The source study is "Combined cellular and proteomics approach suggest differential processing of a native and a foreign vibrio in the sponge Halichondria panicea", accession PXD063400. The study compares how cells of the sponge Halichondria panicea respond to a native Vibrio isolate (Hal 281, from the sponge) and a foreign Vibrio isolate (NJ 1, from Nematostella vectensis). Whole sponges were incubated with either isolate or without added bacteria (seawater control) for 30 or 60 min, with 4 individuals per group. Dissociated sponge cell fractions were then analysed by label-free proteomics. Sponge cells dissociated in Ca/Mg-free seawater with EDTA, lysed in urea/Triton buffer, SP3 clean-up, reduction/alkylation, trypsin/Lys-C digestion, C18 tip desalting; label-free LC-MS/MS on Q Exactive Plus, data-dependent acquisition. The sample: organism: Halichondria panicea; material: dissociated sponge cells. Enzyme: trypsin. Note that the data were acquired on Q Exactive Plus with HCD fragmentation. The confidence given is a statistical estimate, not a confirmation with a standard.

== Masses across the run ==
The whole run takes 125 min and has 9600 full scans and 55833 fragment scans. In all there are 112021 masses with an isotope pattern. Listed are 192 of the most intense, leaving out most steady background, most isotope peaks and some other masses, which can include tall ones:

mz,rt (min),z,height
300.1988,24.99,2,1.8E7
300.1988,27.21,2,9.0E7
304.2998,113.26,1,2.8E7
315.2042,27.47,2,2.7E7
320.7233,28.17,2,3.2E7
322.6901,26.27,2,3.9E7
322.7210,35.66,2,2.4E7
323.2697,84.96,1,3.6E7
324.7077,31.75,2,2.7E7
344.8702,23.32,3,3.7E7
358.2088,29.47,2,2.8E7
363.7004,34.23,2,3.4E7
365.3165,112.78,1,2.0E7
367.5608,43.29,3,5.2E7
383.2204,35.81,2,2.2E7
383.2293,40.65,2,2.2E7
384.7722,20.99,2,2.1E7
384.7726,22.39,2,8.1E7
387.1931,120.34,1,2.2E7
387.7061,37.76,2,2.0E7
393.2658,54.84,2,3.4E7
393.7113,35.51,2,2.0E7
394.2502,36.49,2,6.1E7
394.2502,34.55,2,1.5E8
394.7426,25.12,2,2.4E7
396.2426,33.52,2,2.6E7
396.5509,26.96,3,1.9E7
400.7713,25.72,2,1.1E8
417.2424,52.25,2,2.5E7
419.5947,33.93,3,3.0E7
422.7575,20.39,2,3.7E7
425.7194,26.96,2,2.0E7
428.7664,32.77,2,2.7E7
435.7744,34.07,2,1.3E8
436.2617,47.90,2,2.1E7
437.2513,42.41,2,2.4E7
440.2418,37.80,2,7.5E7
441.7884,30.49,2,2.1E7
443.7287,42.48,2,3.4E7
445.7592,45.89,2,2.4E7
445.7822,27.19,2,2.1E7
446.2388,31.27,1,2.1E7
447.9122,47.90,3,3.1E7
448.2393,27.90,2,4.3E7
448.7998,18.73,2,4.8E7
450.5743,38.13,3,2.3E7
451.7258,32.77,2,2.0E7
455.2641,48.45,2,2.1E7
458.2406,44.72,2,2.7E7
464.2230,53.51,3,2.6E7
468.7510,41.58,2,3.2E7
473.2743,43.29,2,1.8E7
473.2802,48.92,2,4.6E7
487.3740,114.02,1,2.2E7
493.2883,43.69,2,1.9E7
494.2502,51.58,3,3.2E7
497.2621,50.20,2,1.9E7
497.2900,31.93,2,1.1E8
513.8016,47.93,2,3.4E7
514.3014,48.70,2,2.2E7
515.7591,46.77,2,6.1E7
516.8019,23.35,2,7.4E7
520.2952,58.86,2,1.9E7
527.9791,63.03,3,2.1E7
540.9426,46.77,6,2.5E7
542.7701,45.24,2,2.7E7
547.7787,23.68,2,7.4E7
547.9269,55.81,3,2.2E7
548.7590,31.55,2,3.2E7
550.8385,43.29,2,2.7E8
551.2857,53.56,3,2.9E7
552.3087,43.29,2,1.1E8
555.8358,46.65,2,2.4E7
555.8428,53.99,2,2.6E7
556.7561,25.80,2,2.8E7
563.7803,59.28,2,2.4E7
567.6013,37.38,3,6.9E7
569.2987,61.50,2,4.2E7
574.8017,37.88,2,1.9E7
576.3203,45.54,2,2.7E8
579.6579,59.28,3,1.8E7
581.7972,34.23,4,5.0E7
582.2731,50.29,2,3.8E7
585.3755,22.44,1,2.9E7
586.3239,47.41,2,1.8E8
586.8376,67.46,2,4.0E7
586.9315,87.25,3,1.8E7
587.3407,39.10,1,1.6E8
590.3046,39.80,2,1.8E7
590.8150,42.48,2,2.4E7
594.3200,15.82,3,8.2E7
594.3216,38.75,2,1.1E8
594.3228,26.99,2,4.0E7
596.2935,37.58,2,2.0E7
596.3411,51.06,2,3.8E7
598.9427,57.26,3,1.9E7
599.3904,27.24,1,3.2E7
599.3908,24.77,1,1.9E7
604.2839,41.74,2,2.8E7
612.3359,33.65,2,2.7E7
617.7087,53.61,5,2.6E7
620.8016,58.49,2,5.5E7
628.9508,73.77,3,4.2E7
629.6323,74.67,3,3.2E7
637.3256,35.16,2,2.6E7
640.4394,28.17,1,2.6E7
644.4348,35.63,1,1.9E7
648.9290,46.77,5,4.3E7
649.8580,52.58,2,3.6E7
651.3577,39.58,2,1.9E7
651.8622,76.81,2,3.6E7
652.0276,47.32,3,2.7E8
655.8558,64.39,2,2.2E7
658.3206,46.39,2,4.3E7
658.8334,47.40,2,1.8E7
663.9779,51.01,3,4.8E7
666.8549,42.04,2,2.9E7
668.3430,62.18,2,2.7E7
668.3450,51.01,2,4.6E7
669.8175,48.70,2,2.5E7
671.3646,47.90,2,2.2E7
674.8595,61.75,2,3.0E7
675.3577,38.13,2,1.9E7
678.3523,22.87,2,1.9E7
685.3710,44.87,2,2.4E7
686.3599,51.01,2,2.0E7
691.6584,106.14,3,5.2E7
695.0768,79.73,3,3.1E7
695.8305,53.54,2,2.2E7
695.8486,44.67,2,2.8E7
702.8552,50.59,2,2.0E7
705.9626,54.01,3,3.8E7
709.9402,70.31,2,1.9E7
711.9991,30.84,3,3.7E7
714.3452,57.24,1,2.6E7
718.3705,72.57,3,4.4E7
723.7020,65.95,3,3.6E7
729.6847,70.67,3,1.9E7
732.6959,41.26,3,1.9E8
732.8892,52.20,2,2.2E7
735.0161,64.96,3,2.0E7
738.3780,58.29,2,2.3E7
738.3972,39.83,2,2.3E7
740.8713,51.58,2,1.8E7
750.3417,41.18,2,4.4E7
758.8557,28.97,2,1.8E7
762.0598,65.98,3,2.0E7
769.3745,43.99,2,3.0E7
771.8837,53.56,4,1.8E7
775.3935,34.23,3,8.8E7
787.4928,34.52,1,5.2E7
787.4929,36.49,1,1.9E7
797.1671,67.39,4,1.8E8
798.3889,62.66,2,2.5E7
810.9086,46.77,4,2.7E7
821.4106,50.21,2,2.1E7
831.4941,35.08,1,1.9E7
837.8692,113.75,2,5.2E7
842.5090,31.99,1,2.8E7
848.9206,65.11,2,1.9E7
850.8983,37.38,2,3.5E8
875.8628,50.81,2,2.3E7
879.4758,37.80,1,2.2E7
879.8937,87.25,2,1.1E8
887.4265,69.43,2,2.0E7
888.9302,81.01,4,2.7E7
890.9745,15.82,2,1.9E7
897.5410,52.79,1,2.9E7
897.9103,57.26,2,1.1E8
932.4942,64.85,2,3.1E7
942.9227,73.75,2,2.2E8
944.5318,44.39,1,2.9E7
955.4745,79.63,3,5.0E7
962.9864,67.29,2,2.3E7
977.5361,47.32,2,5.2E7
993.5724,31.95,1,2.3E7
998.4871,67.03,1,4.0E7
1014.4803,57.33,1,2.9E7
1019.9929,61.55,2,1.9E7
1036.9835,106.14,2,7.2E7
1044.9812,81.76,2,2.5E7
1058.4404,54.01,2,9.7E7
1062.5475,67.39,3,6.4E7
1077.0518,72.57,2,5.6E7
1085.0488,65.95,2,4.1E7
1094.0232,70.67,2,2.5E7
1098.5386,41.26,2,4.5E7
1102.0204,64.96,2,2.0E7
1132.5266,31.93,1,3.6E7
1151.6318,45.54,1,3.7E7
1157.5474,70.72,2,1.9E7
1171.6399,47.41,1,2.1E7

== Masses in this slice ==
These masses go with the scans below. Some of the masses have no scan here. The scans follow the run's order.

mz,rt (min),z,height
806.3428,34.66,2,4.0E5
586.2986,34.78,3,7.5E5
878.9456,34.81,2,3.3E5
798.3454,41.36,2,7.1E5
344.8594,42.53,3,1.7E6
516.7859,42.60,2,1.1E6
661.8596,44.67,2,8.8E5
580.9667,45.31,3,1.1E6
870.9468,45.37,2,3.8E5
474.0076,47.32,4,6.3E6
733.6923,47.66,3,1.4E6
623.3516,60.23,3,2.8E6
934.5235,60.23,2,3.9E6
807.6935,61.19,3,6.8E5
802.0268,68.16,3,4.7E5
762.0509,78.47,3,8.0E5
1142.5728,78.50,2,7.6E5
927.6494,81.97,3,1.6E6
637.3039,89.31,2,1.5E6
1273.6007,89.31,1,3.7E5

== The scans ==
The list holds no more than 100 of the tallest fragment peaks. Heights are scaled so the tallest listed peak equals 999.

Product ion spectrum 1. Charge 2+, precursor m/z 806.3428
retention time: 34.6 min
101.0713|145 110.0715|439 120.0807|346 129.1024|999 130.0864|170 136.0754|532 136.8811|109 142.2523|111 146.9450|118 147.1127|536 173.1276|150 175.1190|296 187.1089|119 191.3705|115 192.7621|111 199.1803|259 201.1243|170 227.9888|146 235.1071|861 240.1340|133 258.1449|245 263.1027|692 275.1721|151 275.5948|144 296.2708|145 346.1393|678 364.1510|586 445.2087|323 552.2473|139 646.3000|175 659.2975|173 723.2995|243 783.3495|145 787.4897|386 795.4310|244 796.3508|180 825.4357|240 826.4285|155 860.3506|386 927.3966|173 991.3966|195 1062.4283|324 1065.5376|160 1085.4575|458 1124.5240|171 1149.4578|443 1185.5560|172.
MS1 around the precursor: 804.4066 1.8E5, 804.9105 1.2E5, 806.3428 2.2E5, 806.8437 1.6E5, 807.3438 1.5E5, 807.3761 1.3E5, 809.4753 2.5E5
Leading candidate: unassigned

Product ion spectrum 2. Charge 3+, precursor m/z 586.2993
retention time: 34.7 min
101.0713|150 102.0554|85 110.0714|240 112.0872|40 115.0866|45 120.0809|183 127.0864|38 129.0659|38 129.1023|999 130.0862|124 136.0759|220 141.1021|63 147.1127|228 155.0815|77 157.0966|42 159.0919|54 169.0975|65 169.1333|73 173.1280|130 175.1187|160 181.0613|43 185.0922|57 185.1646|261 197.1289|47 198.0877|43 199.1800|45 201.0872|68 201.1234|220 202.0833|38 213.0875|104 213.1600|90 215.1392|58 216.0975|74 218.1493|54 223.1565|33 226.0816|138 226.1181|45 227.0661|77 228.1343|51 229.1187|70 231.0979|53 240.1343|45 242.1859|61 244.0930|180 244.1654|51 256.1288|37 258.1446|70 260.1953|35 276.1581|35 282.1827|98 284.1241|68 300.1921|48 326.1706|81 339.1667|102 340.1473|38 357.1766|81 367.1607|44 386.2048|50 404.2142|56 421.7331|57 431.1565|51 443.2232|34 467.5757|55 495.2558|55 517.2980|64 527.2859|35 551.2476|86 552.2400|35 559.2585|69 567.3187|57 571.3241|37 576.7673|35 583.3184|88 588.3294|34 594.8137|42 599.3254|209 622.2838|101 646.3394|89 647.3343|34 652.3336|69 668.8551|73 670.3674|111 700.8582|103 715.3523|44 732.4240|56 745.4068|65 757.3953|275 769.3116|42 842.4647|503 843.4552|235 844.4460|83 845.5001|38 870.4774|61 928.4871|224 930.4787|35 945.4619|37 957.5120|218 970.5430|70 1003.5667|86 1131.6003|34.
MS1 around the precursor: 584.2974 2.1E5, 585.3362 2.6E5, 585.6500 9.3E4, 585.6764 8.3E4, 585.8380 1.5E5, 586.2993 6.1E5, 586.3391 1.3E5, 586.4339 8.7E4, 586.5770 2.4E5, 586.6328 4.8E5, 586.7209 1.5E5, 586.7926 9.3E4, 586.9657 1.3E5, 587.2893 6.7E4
Leading candidate: QDLPDAM[Oxidation]KPVEIQEK (confidence 0.99)
Annotated peaks: 101.07 (a1); 102.06 (imm. E); 129.10 (y1-H2O); 130.09 (y1-NH3); 147.11 (y1); 216.10 (a2); 226.08 (b2-H2O); 227.07 (b2-NH3); 244.09 (b2); 258.14 (y2-H2O); 276.16 (y2); 284.12 (int PDA); 326.17 (int DLP); 339.17 (b3-H2O); 340.15 (b3-NH3); 357.18 (b3); 386.20 (y3-H2O); 404.21 (y3); 421.73 (y7++); 431.16 (int PDAM[Oxidation]); 467.58 (y12+++); 517.30 (y4); 551.25 (b5-H2O); 594.81 (y10++); 622.28 (b6-H2O); 646.34 (y5); 652.33 (y11++); 668.86 (y12-CH4SO++); 700.86 (y12++); 745.41 (y6); 757.40 (y13++); 769.31 (b7-H2O); 842.46 (y7); 970.54 (y8)

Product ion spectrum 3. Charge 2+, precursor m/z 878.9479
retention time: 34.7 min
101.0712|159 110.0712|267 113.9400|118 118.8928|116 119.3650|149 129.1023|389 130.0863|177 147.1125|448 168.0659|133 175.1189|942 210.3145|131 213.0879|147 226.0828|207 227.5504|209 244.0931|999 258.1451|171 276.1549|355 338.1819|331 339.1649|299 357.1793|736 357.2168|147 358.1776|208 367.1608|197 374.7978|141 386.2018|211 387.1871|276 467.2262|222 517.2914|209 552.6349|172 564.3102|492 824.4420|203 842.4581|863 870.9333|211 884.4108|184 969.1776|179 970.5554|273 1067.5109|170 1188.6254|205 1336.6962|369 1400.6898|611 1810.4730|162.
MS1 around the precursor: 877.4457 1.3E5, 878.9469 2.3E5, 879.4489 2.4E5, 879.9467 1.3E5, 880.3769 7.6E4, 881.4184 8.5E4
The same neutral mass as scan 2, at another charge and at about the same time. The peaks in common include that scan's b2, b3, y1, y2, y4, y7 and y8.
Leading candidate: QDLPDAM[Oxidation]KPVEIQEK (confidence 0.99)
Annotated peaks: 101.07 (a1); 129.10 (y1-H2O); 130.09 (y1-NH3); 147.11 (y1); 213.09 (int PD); 226.08 (b2-H2O); 244.09 (b2); 258.15 (y2-H2O); 276.15 (y2); 339.16 (b3-H2O); 357.18 (b3); 386.20 (y3-H2O); 387.19 (y3-NH3); 517.29 (y4); 824.44 (y7-H2O); 842.46 (y7); 970.56 (y8); 1188.63 (y10); 1400.69 (y12)

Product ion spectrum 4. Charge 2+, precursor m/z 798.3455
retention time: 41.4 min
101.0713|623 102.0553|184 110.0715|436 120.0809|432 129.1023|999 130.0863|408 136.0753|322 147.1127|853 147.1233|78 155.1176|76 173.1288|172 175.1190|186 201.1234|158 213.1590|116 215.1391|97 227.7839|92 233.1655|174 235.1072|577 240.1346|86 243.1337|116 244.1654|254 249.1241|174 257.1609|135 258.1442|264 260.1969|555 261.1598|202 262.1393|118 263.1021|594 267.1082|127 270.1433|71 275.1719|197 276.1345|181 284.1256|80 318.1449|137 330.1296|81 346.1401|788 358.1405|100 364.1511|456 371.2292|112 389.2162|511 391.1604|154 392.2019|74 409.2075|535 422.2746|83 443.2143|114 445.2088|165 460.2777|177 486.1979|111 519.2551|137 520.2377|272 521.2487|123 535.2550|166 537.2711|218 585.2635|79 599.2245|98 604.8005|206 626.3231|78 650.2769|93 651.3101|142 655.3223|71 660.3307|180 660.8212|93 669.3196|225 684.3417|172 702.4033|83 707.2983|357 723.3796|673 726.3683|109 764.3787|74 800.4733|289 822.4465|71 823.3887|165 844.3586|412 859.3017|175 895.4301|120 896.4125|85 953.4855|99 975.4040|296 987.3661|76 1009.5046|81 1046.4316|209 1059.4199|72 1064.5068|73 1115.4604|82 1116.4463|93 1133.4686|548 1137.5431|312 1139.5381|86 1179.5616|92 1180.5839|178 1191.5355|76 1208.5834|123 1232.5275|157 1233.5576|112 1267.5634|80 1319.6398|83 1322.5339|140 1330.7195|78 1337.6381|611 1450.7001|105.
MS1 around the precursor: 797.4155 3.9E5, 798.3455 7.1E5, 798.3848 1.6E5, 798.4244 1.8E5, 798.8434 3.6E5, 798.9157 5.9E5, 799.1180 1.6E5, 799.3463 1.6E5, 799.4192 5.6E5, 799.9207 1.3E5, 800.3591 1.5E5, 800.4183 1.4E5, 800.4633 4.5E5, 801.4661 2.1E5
Leading candidate: no peptide assigned

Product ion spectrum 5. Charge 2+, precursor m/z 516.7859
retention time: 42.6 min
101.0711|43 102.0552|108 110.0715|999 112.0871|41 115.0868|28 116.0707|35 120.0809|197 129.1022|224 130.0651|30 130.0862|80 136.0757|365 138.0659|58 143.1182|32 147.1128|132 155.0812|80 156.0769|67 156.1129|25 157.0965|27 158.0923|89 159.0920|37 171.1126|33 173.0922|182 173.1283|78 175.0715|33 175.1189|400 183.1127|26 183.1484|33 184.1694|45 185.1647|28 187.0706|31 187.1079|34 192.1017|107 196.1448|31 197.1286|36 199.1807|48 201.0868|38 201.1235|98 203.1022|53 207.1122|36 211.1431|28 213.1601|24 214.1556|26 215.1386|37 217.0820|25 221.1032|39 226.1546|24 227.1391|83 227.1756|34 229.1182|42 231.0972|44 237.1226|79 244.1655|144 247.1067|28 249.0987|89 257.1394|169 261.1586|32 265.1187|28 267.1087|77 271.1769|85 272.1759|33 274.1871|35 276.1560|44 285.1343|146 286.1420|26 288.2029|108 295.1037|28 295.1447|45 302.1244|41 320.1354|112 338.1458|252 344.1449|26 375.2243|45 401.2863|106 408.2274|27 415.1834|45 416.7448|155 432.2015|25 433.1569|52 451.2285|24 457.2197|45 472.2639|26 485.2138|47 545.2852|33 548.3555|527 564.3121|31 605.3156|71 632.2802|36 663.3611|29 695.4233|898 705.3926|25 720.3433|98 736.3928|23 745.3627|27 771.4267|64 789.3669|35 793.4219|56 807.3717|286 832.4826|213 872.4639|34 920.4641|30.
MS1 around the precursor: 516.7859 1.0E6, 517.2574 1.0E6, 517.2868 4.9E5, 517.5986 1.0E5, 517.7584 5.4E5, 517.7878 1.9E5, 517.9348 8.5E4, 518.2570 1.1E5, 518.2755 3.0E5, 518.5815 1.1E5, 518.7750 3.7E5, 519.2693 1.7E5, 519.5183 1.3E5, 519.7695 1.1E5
Leading candidate: AEHFFILR (confidence 0.99)
Annotated peaks: 102.06 (imm. E); 110.07 (imm. H); 112.09 (imm. R-NH3); 120.08 (imm. F); 158.09 (y1-NH3); 173.09 (a2); 175.12 (y1); 199.18 (int IL-CO); 201.09 (b2); 227.18 (int IL); 249.10 (int EH-H2O); 257.14 (int HF-CO); 261.16 (int FI); 267.11 (int EH); 271.18 (y2-NH3); 285.13 (int HF); 288.20 (y2); 295.14 (int FF); 320.14 (b3-H2O); 338.15 (b3); 401.29 (y3); 408.23 (y6-NH3++); 416.74 (y6++); 432.20 (int HFF); 457.22 (a4); 472.26 (y7-H2O++); 485.21 (b4); 545.29 (int HFFI); 548.36 (y4); 632.28 (b5); 695.42 (y5); 745.36 (b6); 832.48 (y6)

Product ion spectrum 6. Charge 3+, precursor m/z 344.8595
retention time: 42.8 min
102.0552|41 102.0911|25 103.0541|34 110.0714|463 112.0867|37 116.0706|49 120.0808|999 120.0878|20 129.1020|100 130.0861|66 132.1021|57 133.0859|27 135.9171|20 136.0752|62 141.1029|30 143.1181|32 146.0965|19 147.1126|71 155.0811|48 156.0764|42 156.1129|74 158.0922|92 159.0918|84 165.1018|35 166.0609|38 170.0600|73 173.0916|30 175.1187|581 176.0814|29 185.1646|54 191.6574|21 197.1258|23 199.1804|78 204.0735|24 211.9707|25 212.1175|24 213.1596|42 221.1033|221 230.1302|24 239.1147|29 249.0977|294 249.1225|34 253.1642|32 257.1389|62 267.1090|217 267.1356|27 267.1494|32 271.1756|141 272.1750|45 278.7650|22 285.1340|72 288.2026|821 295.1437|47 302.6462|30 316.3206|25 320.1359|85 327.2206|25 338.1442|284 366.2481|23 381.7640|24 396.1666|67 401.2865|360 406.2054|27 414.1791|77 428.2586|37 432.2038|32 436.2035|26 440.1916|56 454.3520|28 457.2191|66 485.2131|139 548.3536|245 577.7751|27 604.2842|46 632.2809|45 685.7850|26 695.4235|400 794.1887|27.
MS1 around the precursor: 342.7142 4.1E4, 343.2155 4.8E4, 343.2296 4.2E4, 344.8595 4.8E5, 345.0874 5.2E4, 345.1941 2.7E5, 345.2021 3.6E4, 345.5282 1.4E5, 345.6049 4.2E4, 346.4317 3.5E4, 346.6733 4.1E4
The same neutral mass as scan 5, at another charge and at about the same time. Shared peaks include scan 5's b3, b4, b5, y1, y2, y3, y4 and y5.
Leading candidate: AEHFFILR (confidence 0.98)
Annotated peaks: 102.06 (imm. E); 110.07 (imm. H); 112.09 (imm. R-NH3); 120.08 (imm. F); 158.09 (y1-NH3); 173.09 (a2); 175.12 (y1); 239.11 (int EH-CO); 249.10 (int EH-H2O); 257.14 (int HF-CO); 267.11 (int EH); 267.15 (int FF-CO); 271.18 (y2-NH3); 285.13 (int HF); 288.20 (y2); 295.14 (int FF); 320.14 (b3-H2O); 338.14 (b3); 396.17 (int EHF-H2O); 401.29 (y3); 414.18 (int EHF); 432.20 (int HFF); 457.22 (a4); 485.21 (b4); 548.35 (y4); 604.28 (a5); 632.28 (b5); 695.42 (y5)

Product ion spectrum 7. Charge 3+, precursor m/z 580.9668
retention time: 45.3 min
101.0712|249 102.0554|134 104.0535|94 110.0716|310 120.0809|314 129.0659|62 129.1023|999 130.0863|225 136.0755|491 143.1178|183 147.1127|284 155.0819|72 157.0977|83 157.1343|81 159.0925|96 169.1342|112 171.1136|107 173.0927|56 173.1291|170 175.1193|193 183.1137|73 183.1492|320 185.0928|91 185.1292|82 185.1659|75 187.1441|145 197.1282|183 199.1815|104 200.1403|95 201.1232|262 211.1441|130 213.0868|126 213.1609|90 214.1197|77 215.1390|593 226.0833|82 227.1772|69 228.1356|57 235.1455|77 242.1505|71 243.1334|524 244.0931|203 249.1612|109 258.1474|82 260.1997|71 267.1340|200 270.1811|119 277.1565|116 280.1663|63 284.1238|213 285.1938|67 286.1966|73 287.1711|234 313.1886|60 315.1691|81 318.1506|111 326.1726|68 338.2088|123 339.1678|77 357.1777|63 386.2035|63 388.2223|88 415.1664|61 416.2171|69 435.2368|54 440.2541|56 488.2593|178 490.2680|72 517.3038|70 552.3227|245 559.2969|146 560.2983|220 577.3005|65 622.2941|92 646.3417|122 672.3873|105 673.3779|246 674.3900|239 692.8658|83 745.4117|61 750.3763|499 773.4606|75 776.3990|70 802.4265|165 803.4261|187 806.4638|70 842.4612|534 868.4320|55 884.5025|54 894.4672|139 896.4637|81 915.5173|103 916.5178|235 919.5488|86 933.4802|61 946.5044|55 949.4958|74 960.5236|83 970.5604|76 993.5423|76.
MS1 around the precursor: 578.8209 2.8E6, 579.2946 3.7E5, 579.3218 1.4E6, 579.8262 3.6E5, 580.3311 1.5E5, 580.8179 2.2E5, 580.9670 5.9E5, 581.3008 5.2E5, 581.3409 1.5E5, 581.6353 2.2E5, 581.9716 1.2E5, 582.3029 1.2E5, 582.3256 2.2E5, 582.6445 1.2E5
Compared with scan 2, this peptide measures about 16.00 Da lighter. Recurring here: scan 2's b2, b3, y1, y4, y5, y6, y7 and y8. Moved by the same mass, divided by the ion's charge: scan 2's y12++ to 692.87.
Leading candidate: QDLPDAMKPVEIQEK (confidence 0.99)
Annotated peaks: 101.07 (a1); 102.06 (imm. E); 104.05 (imm. M); 129.10 (y1-H2O); 130.09 (y1-NH3); 147.11 (y1); 226.08 (b2-H2O); 244.09 (b2); 258.15 (y2-H2O); 339.17 (b3-H2O); 357.18 (b3); 386.20 (y3-H2O); 517.30 (y4); 646.34 (y5); 692.87 (y12++); 745.41 (y6); 842.46 (y7); 970.56 (y8)

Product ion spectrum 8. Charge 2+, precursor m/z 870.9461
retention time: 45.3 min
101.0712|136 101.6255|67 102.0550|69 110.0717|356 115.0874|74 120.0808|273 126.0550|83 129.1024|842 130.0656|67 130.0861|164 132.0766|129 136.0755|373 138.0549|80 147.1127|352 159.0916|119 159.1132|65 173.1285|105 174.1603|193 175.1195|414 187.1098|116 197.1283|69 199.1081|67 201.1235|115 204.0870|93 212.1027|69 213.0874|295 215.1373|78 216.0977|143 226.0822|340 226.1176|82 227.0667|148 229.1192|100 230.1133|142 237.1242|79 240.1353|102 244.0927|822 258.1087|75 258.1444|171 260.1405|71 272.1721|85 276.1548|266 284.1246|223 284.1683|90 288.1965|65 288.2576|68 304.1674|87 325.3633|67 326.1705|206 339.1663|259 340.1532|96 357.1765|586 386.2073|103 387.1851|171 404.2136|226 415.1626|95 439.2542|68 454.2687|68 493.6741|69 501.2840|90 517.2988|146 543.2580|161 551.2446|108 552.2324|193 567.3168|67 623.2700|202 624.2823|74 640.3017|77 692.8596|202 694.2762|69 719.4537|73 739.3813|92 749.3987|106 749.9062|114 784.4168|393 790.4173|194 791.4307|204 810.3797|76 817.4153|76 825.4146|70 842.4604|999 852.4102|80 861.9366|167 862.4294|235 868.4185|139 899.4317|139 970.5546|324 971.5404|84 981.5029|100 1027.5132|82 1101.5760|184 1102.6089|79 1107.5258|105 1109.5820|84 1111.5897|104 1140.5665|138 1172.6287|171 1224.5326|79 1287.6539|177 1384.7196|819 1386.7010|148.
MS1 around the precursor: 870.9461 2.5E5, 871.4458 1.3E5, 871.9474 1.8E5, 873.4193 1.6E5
Same neutral mass as scan 7, in a different charge state and at about the same time. Recurring here: scan 7's b2, b3, y1, y4, y7, y8 and y12++.
Leading candidate: QDLPDAMKPVEIQEK (confidence 0.99)
Annotated peaks: 101.07 (a1); 102.06 (imm. E); 129.10 (y1-H2O); 130.09 (y1-NH3); 147.11 (y1); 197.13 (int PV); 201.12 (int DL-CO); 213.09 (int PD); 216.10 (a2); 226.08 (b2-H2O); 227.07 (b2-NH3); 229.12 (int DL); 230.11 (int QE-CO); 244.09 (b2); 258.11 (int QE); 258.14 (y2-H2O); 260.14 (int MK); 276.15 (y2); 284.12 (int PDA); 326.17 (int DLP); 339.17 (b3-H2O); 340.15 (b3-NH3); 357.18 (b3); 386.21 (y3-H2O); 387.19 (y3-NH3); 404.21 (y3); 415.16 (int PDAM); 439.25 (int PVEI); 454.27 (int KPVE); 517.30 (y4); 543.26 (int PDAMK); 551.24 (b5-H2O); 552.23 (b5-NH3); 567.32 (int PVEIQ); 623.27 (b6-NH3); 692.86 (y12++); 749.40 (y13++); 749.91 (y13++ M+1); 842.46 (y7); 861.94 (parent-H2O++); 862.43 (parent-NH3++); 899.43 (b8); 970.55 (y8); 1172.63 (y10); 1287.65 (y11); 1384.72 (y12)

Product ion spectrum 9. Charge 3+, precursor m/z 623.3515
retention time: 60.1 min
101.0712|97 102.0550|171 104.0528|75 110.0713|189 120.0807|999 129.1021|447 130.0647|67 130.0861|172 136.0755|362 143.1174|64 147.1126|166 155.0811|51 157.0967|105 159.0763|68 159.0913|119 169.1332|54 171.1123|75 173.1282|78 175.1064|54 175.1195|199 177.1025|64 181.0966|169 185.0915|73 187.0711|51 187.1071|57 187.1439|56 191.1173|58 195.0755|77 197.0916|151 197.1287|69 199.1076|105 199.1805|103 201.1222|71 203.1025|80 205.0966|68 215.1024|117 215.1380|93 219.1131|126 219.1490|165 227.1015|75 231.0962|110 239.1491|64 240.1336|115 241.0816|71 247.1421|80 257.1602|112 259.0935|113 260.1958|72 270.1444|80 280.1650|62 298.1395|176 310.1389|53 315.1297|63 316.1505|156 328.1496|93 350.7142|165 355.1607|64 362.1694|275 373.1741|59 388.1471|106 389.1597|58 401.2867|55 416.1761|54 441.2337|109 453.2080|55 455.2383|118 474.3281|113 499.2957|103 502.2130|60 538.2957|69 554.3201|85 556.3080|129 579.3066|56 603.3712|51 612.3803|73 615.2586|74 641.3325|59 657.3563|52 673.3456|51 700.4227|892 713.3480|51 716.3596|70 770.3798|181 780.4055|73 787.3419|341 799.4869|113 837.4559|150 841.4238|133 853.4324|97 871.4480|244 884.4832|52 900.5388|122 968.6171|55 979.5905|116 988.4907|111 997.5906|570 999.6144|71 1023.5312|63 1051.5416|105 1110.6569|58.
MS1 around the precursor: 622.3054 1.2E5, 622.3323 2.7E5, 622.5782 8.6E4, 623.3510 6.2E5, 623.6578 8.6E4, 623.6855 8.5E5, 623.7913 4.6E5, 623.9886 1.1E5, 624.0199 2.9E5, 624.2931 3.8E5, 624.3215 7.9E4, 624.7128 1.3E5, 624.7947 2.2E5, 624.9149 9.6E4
Leading candidate: [Acetyl]-ATTGEQKLPTVPETLLK (confidence 0.99)
Annotated peaks: 101.07 (imm. Q); 102.06 (imm. E); 129.10 (y1-H2O); 130.09 (y1-NH3); 147.11 (y1); 187.11 (a2); 187.14 (y3++); 197.09 (b2-H2O); 215.10 (b2); 260.20 (y2); 298.14 (b3-H2O); 310.14 (int PET-H2O); 315.13 (int GEQ); 316.15 (b3); 328.15 (int PET); 350.71 (y6++); 355.16 (b4-H2O); 373.17 (b4); 416.18 (int TGEQ); 441.23 (int PETL); 474.33 (y4); 499.30 (y9++); 502.21 (b5); 554.32 (int PETLL); 603.37 (y5); 700.42 (y6); 799.49 (y7); 853.43 (b8-H2O); 871.45 (b8); 900.54 (y8); 979.59 (y9-H2O); 997.59 (y9); 1051.54 (b10-H2O)

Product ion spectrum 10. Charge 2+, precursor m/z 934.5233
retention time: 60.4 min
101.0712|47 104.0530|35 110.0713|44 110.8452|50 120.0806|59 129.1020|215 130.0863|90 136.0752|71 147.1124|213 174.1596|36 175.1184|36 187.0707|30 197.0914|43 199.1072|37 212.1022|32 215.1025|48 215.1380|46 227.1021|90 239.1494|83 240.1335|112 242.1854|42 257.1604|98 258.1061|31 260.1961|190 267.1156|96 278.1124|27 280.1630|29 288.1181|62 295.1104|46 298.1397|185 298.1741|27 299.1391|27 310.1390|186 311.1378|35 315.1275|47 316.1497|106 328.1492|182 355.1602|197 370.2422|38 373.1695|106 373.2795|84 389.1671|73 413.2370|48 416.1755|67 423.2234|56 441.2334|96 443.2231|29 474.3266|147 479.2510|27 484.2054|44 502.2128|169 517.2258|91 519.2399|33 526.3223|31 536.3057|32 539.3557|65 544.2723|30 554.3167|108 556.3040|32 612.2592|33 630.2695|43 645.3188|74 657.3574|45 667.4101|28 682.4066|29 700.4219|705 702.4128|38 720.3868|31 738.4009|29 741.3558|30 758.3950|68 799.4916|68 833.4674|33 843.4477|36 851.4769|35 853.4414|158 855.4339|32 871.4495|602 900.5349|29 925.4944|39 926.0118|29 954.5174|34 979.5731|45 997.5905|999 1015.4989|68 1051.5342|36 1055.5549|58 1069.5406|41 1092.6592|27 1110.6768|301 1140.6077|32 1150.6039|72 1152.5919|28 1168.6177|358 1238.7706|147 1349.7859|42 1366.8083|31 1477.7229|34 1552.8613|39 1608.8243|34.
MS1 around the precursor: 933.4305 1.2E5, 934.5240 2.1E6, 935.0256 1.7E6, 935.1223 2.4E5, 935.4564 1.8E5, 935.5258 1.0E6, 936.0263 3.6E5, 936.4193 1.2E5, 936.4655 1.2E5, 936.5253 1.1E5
Same neutral mass as scan 9, in a different charge state and at about the same time. Recurring here: that scan's b8, y1, y2, y4, y6, y7, y8 and y9.
Leading candidate: [Acetyl]-ATTGEQKLPTVPETLLK (confidence 0.99)
Annotated peaks: 101.07 (imm. Q); 129.10 (y1-H2O); 130.09 (y1-NH3); 147.11 (y1); 187.07 (int GE); 197.09 (b2-H2O); 199.11 (int PT); 215.10 (b2); 215.14 (int TL); 227.10 (int PE); 242.19 (y2-H2O); 257.16 (int QK); 258.11 (int EQ); 260.20 (y2); 280.16 (int PTV-H2O); 288.12 (int TGE); 298.14 (b3-H2O); 298.17 (int PTV); 310.14 (int PET-H2O); 315.13 (int GEQ); 316.15 (b3); 328.15 (int PET); 355.16 (b4-H2O); 370.24 (int QKL); 373.17 (b4); 373.28 (y3); 389.17 (int TTGE); 416.18 (int TGEQ); 441.23 (int PETL); 443.22 (int GEQK); 474.33 (y4); 484.21 (b5-H2O); 502.21 (b5); 554.32 (int PETLL); 612.26 (b6-H2O); 630.27 (b6); 682.41 (y6-H2O); 700.42 (y6); 799.49 (y7); 853.44 (b8-H2O); 871.45 (b8); 900.53 (y8); 926.01 (parent-NH3++); 979.57 (y9-H2O); 997.59 (y9); 1051.53 (b10-H2O); 1069.54 (b10); 1092.66 (y10-H2O); 1110.68 (y10); 1150.60 (b11-H2O); 1168.62 (b11); 1238.77 (y11); 1349.79 (y12-NH3)

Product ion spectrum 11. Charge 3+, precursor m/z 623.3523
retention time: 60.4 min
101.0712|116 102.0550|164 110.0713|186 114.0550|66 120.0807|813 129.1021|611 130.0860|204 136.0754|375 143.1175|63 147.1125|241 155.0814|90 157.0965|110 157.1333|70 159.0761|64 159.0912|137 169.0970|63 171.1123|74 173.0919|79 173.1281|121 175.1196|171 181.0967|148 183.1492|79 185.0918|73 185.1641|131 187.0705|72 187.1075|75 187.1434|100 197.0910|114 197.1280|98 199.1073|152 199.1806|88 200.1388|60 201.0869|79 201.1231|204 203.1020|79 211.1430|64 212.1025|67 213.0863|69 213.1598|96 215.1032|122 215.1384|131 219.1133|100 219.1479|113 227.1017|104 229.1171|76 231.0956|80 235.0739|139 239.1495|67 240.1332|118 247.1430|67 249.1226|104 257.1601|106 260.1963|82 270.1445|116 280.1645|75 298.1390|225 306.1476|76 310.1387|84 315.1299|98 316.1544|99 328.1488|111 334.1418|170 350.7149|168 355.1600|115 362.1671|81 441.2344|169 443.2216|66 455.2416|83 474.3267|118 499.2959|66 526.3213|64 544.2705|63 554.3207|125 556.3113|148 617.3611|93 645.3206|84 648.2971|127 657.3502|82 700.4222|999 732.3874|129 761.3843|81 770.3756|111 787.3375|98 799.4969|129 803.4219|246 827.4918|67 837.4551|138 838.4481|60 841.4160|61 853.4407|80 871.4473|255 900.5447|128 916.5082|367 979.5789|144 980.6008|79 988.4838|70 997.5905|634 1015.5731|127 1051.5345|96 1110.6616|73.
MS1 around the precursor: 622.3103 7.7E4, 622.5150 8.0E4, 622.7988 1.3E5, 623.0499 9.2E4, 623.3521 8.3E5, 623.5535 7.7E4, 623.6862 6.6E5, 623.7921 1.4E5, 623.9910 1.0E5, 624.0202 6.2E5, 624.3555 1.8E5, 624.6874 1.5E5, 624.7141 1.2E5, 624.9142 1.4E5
The same precursor as scan 9 and at about the same time. Recurring here: that scan's y3++, y4, y6, y6++, y7, y8, y9 and y9++.
Leading candidate: [Acetyl]-ATTGEQKLPTVPETLLK (confidence 0.99)
Annotated peaks: 101.07 (imm. Q); 102.06 (imm. E); 114.06 (b1); 129.10 (y1-H2O); 130.09 (y1-NH3); 147.11 (y1); 187.11 (a2); 187.14 (y3++); 197.09 (b2-H2O); 215.10 (b2); 260.20 (y2); 298.14 (b3-H2O); 310.14 (int PET-H2O); 315.13 (int GEQ); 316.15 (b3); 328.15 (int PET); 350.71 (y6++); 355.16 (b4-H2O); 441.23 (int PETL); 443.22 (int GEQK); 474.33 (y4); 499.30 (y9++); 554.32 (int PETLL); 700.42 (y6); 799.50 (y7); 853.44 (b8-H2O); 871.45 (b8); 900.54 (y8); 979.58 (y9-H2O); 997.59 (y9); 1051.53 (b10-H2O); 1110.66 (y10)

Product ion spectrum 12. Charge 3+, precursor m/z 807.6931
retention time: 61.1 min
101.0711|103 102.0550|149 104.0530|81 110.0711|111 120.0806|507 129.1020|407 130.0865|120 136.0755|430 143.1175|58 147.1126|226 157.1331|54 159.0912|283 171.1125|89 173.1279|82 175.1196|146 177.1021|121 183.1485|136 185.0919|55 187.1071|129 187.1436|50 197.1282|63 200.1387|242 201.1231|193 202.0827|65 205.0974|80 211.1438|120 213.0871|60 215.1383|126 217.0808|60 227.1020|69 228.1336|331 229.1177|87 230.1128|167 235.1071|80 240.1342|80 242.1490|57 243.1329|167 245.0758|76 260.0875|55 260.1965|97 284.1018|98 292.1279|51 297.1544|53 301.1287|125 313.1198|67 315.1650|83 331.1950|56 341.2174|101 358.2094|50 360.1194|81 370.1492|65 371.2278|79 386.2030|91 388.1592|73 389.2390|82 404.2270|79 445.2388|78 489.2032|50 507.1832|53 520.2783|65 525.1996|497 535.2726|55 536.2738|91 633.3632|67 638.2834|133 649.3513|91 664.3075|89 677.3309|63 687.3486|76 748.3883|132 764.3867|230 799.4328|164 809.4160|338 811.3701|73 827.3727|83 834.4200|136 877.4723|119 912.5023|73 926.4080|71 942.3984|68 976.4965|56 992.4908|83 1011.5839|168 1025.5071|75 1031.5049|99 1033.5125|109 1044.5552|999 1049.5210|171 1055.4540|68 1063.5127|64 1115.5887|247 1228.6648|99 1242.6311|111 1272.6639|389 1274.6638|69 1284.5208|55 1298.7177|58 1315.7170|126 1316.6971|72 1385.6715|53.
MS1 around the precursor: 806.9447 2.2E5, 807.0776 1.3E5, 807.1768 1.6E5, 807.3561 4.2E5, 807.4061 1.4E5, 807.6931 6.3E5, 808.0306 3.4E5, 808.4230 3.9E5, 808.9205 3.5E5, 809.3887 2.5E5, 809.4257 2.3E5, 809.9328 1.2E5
Leading candidate: KQFMEFDEDNSGDIDIM[Oxidation]ELK selected as M+1 (confidence 0.98)
Annotated peaks: 101.07 (imm. Q); 102.06 (imm. E); 104.05 (imm. M); 120.08 (b2-H2O++); 129.10 (y1-H2O); 130.09 (y1-NH3); 147.11 (y1); 240.13 (b2-NH3); 260.09 (int SGD); 260.20 (y2); 371.23 (y3-H2O); 389.24 (y3); 404.23 (b3); 535.27 (b4); 536.27 (y4); 649.35 (y5); 664.31 (b5); 764.39 (y6); 811.37 (b6); 877.47 (y7); 926.41 (b7); 992.49 (y8); 1031.50 (y9-H2O); 1049.52 (y9); 1055.45 (b8); 1284.52 (b10)

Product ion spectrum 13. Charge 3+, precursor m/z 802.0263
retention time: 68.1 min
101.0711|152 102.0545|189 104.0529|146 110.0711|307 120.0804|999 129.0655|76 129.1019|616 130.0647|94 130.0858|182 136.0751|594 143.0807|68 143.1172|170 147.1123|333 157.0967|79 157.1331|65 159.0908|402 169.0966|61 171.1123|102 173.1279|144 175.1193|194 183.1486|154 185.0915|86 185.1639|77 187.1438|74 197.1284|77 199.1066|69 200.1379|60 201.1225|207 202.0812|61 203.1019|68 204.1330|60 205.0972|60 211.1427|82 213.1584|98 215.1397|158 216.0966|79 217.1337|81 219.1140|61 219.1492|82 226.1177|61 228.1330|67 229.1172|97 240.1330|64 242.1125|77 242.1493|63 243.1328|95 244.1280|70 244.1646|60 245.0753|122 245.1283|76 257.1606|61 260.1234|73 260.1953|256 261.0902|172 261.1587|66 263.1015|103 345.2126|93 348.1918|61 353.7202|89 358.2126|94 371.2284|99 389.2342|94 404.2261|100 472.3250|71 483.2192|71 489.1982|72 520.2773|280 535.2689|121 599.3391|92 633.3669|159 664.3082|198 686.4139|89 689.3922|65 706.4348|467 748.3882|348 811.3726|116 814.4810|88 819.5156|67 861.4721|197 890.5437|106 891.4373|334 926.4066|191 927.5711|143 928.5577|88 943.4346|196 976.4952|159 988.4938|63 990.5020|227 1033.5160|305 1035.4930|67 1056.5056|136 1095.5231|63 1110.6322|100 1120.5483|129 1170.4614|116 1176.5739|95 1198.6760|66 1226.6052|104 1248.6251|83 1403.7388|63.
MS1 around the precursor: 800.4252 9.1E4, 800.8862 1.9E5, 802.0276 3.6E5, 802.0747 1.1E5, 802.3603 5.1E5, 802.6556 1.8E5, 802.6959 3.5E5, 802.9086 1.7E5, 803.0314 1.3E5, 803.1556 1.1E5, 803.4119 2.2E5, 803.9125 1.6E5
Leading candidate: KQFMEFDEDNSGDIDIMELK (confidence 0.99)
Annotated peaks: 101.07 (imm. Q); 102.05 (imm. E); 104.05 (imm. M); 120.08 (b2-H2O++); 129.10 (y1-H2O); 130.09 (y1-NH3); 147.11 (y1); 240.13 (b2-NH3); 257.16 (b2); 260.20 (y2); 371.23 (y3-H2O); 389.23 (y3); 404.23 (b3); 489.20 (int DIME); 520.28 (y4); 535.27 (b4); 633.37 (y5); 664.31 (b5); 748.39 (y6); 811.37 (b6); 861.47 (y7); 926.41 (b7); 976.50 (y8); 1033.52 (y9); 1120.55 (y10); 1170.46 (b9)

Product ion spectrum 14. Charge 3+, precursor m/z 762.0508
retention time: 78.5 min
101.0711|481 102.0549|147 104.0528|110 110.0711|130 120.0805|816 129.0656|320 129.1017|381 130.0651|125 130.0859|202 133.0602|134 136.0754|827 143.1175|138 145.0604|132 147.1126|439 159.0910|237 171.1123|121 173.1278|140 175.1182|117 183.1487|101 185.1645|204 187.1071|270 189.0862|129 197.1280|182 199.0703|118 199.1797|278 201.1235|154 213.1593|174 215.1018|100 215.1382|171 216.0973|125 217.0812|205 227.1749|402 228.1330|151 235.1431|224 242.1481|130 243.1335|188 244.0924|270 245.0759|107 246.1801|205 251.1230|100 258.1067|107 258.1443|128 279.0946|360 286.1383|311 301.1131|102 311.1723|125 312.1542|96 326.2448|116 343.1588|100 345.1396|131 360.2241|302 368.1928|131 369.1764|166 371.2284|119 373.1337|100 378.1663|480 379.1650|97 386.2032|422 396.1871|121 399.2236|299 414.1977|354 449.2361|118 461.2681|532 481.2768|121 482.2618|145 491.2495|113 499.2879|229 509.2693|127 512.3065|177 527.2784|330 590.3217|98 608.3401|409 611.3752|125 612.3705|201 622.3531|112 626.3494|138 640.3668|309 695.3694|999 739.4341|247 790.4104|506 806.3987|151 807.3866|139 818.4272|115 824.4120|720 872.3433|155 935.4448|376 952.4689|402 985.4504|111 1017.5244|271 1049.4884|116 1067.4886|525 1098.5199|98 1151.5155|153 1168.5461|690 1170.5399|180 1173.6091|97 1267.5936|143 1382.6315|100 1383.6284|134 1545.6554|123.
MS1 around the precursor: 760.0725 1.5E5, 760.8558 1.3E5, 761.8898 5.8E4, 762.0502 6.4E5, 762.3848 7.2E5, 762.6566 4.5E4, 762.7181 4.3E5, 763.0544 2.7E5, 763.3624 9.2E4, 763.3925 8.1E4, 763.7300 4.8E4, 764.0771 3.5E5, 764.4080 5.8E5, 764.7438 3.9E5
Leading candidate: GAN[Deamidated]GIIIVYDVTDQESFTNVK (confidence 0.98)
Annotated peaks: 101.07 (a2); 102.05 (imm. E); 120.08 (imm. F); 129.07 (b2); 129.10 (y1-H2O); 130.09 (y1-NH3); 136.08 (imm. Y); 143.12 (int GI-CO); 147.11 (y1); 171.11 (int GI); 173.13 (int VT-CO); 185.16 (int IV-CO); 187.11 (int DV-CO); 189.09 (int TD-CO); 199.07 (int TD-H2O); 199.18 (int II-CO); 201.12 (int VT); 213.16 (int IV); 215.10 (int DV); 216.10 (a3); 217.08 (int TD); 227.17 (int II); 244.09 (b3); 246.18 (y2); 258.11 (int QE); 279.09 (int YD); 286.14 (int N[Deamidated]GI); 301.11 (b4); 326.24 (int IIV); 345.14 (int TDQ); 360.22 (y3); 373.13 (int DQE); 378.17 (int VYD); 386.20 (a5); 396.19 (b5-H2O); 399.22 (int N[Deamidated]GII); 414.20 (b5); 461.27 (y4); 491.25 (int IVYD); 499.29 (a6); 509.27 (b6-H2O); 527.28 (b6); 590.32 (y5-H2O); 608.34 (y5); 612.37 (a7); 622.35 (b7-H2O); 640.37 (b7); 695.37 (y6); 739.43 (b8); 806.40 (y7-H2O); 807.39 (y7-NH3); 824.41 (y7); 935.44 (y8-NH3); 952.47 (y8); 1017.52 (b10); 1049.49 (y9-H2O); 1067.49 (y9); 1151.52 (y10-NH3); 1168.55 (y10); 1382.63 (y12); 1383.63 (y12 M+1)

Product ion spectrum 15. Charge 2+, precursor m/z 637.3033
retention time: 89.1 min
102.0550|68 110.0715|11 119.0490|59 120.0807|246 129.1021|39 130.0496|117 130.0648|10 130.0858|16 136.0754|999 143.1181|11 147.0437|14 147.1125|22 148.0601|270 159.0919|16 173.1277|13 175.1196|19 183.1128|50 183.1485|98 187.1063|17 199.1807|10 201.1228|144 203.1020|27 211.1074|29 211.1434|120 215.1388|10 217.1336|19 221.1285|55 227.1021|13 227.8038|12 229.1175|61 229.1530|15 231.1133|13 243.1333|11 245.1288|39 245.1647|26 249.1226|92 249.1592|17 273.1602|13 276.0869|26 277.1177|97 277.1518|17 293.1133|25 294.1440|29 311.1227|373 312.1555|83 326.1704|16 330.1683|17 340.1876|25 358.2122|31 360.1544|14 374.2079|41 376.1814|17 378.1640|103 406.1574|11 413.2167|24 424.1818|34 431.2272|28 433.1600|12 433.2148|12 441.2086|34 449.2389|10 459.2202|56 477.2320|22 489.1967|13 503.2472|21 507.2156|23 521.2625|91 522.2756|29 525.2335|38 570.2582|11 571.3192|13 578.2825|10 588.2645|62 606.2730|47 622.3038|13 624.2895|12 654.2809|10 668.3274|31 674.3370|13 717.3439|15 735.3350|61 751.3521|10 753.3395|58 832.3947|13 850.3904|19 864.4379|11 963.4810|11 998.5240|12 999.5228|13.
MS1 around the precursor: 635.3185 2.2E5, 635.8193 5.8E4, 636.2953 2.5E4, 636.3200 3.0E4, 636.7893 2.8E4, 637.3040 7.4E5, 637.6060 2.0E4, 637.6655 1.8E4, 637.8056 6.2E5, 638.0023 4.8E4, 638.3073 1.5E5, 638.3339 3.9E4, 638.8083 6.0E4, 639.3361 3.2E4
Leading candidate: EVTFEFPLYE (confidence 0.99)
Annotated peaks: 102.06 (a1); 120.08 (imm. F); 130.05 (y1-H2O); 136.08 (imm. Y); 148.06 (y1); 183.15 (int PL-CO); 201.12 (a2); 211.11 (b2-H2O); 211.14 (int PL); 217.13 (int FP-CO); 221.13 (int TF-CO); 229.12 (b2); 231.11 (int TF-H2O); 245.13 (int FP); 249.12 (int TF); 249.16 (int LY-CO); 277.12 (int FE); 277.15 (int LY); 293.11 (y2-H2O); 311.12 (y2); 312.16 (b3-H2O); 330.17 (b3); 358.21 (int FPL); 360.15 (int TFE-H2O); 374.21 (int PLY); 378.16 (int TFE); 424.18 (int FEF); 449.24 (a4); 459.22 (b4-H2O); 477.23 (b4); 503.25 (y4-H2O); 521.26 (y4); 525.23 (int TFEF); 578.28 (a5); 588.26 (b5-H2O); 606.27 (b5); 668.33 (y5); 735.34 (b6-H2O); 753.34 (b6); 832.39 (b7-H2O); 850.39 (b7); 963.48 (b8)

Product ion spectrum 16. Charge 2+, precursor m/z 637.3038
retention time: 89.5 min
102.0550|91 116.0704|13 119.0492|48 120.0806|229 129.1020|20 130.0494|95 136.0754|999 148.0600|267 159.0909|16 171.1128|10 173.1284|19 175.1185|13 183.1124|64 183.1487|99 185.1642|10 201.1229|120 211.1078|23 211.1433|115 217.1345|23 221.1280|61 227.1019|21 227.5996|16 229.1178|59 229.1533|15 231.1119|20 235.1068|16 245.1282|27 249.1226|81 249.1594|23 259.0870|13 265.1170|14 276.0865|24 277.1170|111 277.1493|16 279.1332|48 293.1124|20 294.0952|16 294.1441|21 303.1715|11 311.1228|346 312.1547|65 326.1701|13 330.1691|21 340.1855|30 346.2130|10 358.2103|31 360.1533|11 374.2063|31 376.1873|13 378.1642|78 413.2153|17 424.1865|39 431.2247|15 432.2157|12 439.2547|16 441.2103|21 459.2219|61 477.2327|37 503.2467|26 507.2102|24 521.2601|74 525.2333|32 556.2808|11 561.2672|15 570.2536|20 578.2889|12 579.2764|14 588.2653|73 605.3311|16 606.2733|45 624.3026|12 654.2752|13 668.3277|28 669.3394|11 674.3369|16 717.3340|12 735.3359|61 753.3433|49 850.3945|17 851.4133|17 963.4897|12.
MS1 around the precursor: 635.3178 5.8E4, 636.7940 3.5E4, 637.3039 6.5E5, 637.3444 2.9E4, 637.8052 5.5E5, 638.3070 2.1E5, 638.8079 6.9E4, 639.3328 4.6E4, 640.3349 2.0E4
Same precursor as scan 15 and at about the same time. Recurring here: that scan's b4, b5, b6, b7, y1, y2, y4 and y5.
Leading candidate: EVTFEFPLYE (confidence 0.99)
Annotated peaks: 102.06 (a1); 120.08 (imm. F); 130.05 (y1-H2O); 136.08 (imm. Y); 148.06 (y1); 183.15 (int PL-CO); 201.12 (a2); 211.11 (b2-H2O); 211.14 (int PL); 217.13 (int FP-CO); 221.13 (int TF-CO); 229.12 (b2); 231.11 (int TF-H2O); 245.13 (int FP); 249.12 (int TF); 277.12 (int FE); 293.11 (y2-H2O); 311.12 (y2); 312.15 (b3-H2O); 330.17 (b3); 358.21 (int FPL); 360.15 (int TFE-H2O); 374.21 (int PLY); 378.16 (int TFE); 424.19 (int FEF); 459.22 (b4-H2O); 477.23 (b4); 503.25 (y4-H2O); 521.26 (y4); 525.23 (int TFEF); 588.27 (b5-H2O); 606.27 (b5); 668.33 (y5); 735.34 (b6-H2O); 753.34 (b6); 850.39 (b7)

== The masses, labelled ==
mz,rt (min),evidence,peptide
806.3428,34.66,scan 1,unassigned
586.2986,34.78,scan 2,QDLPDAM[Oxidation]KPVEIQEK
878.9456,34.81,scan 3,QDLPDAM[Oxidation]KPVEIQEK
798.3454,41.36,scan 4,unassigned
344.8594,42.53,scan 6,AEHFFILR
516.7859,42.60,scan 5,AEHFFILR
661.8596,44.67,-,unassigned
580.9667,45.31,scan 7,QDLPDAMKPVEIQEK
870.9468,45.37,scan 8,QDLPDAMKPVEIQEK
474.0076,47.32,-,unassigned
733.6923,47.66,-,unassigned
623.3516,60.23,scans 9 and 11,[Acetyl]-ATTGEQKLPTVPETLLK
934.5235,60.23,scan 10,[Acetyl]-ATTGEQKLPTVPETLLK
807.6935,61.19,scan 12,KQFMEFDEDNSGDIDIM[Oxidation]ELK selected as M+1
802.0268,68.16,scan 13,KQFMEFDEDNSGDIDIMELK
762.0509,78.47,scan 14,GAN[Deamidated]GIIIVYDVTDQESFTNVK
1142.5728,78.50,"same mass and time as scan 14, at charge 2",GAN[Deamidated]GIIIVYDVTDQESFTNVK
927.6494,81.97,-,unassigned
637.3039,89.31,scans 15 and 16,EVTFEFPLYE
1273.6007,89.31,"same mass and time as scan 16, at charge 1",EVTFEFPLYE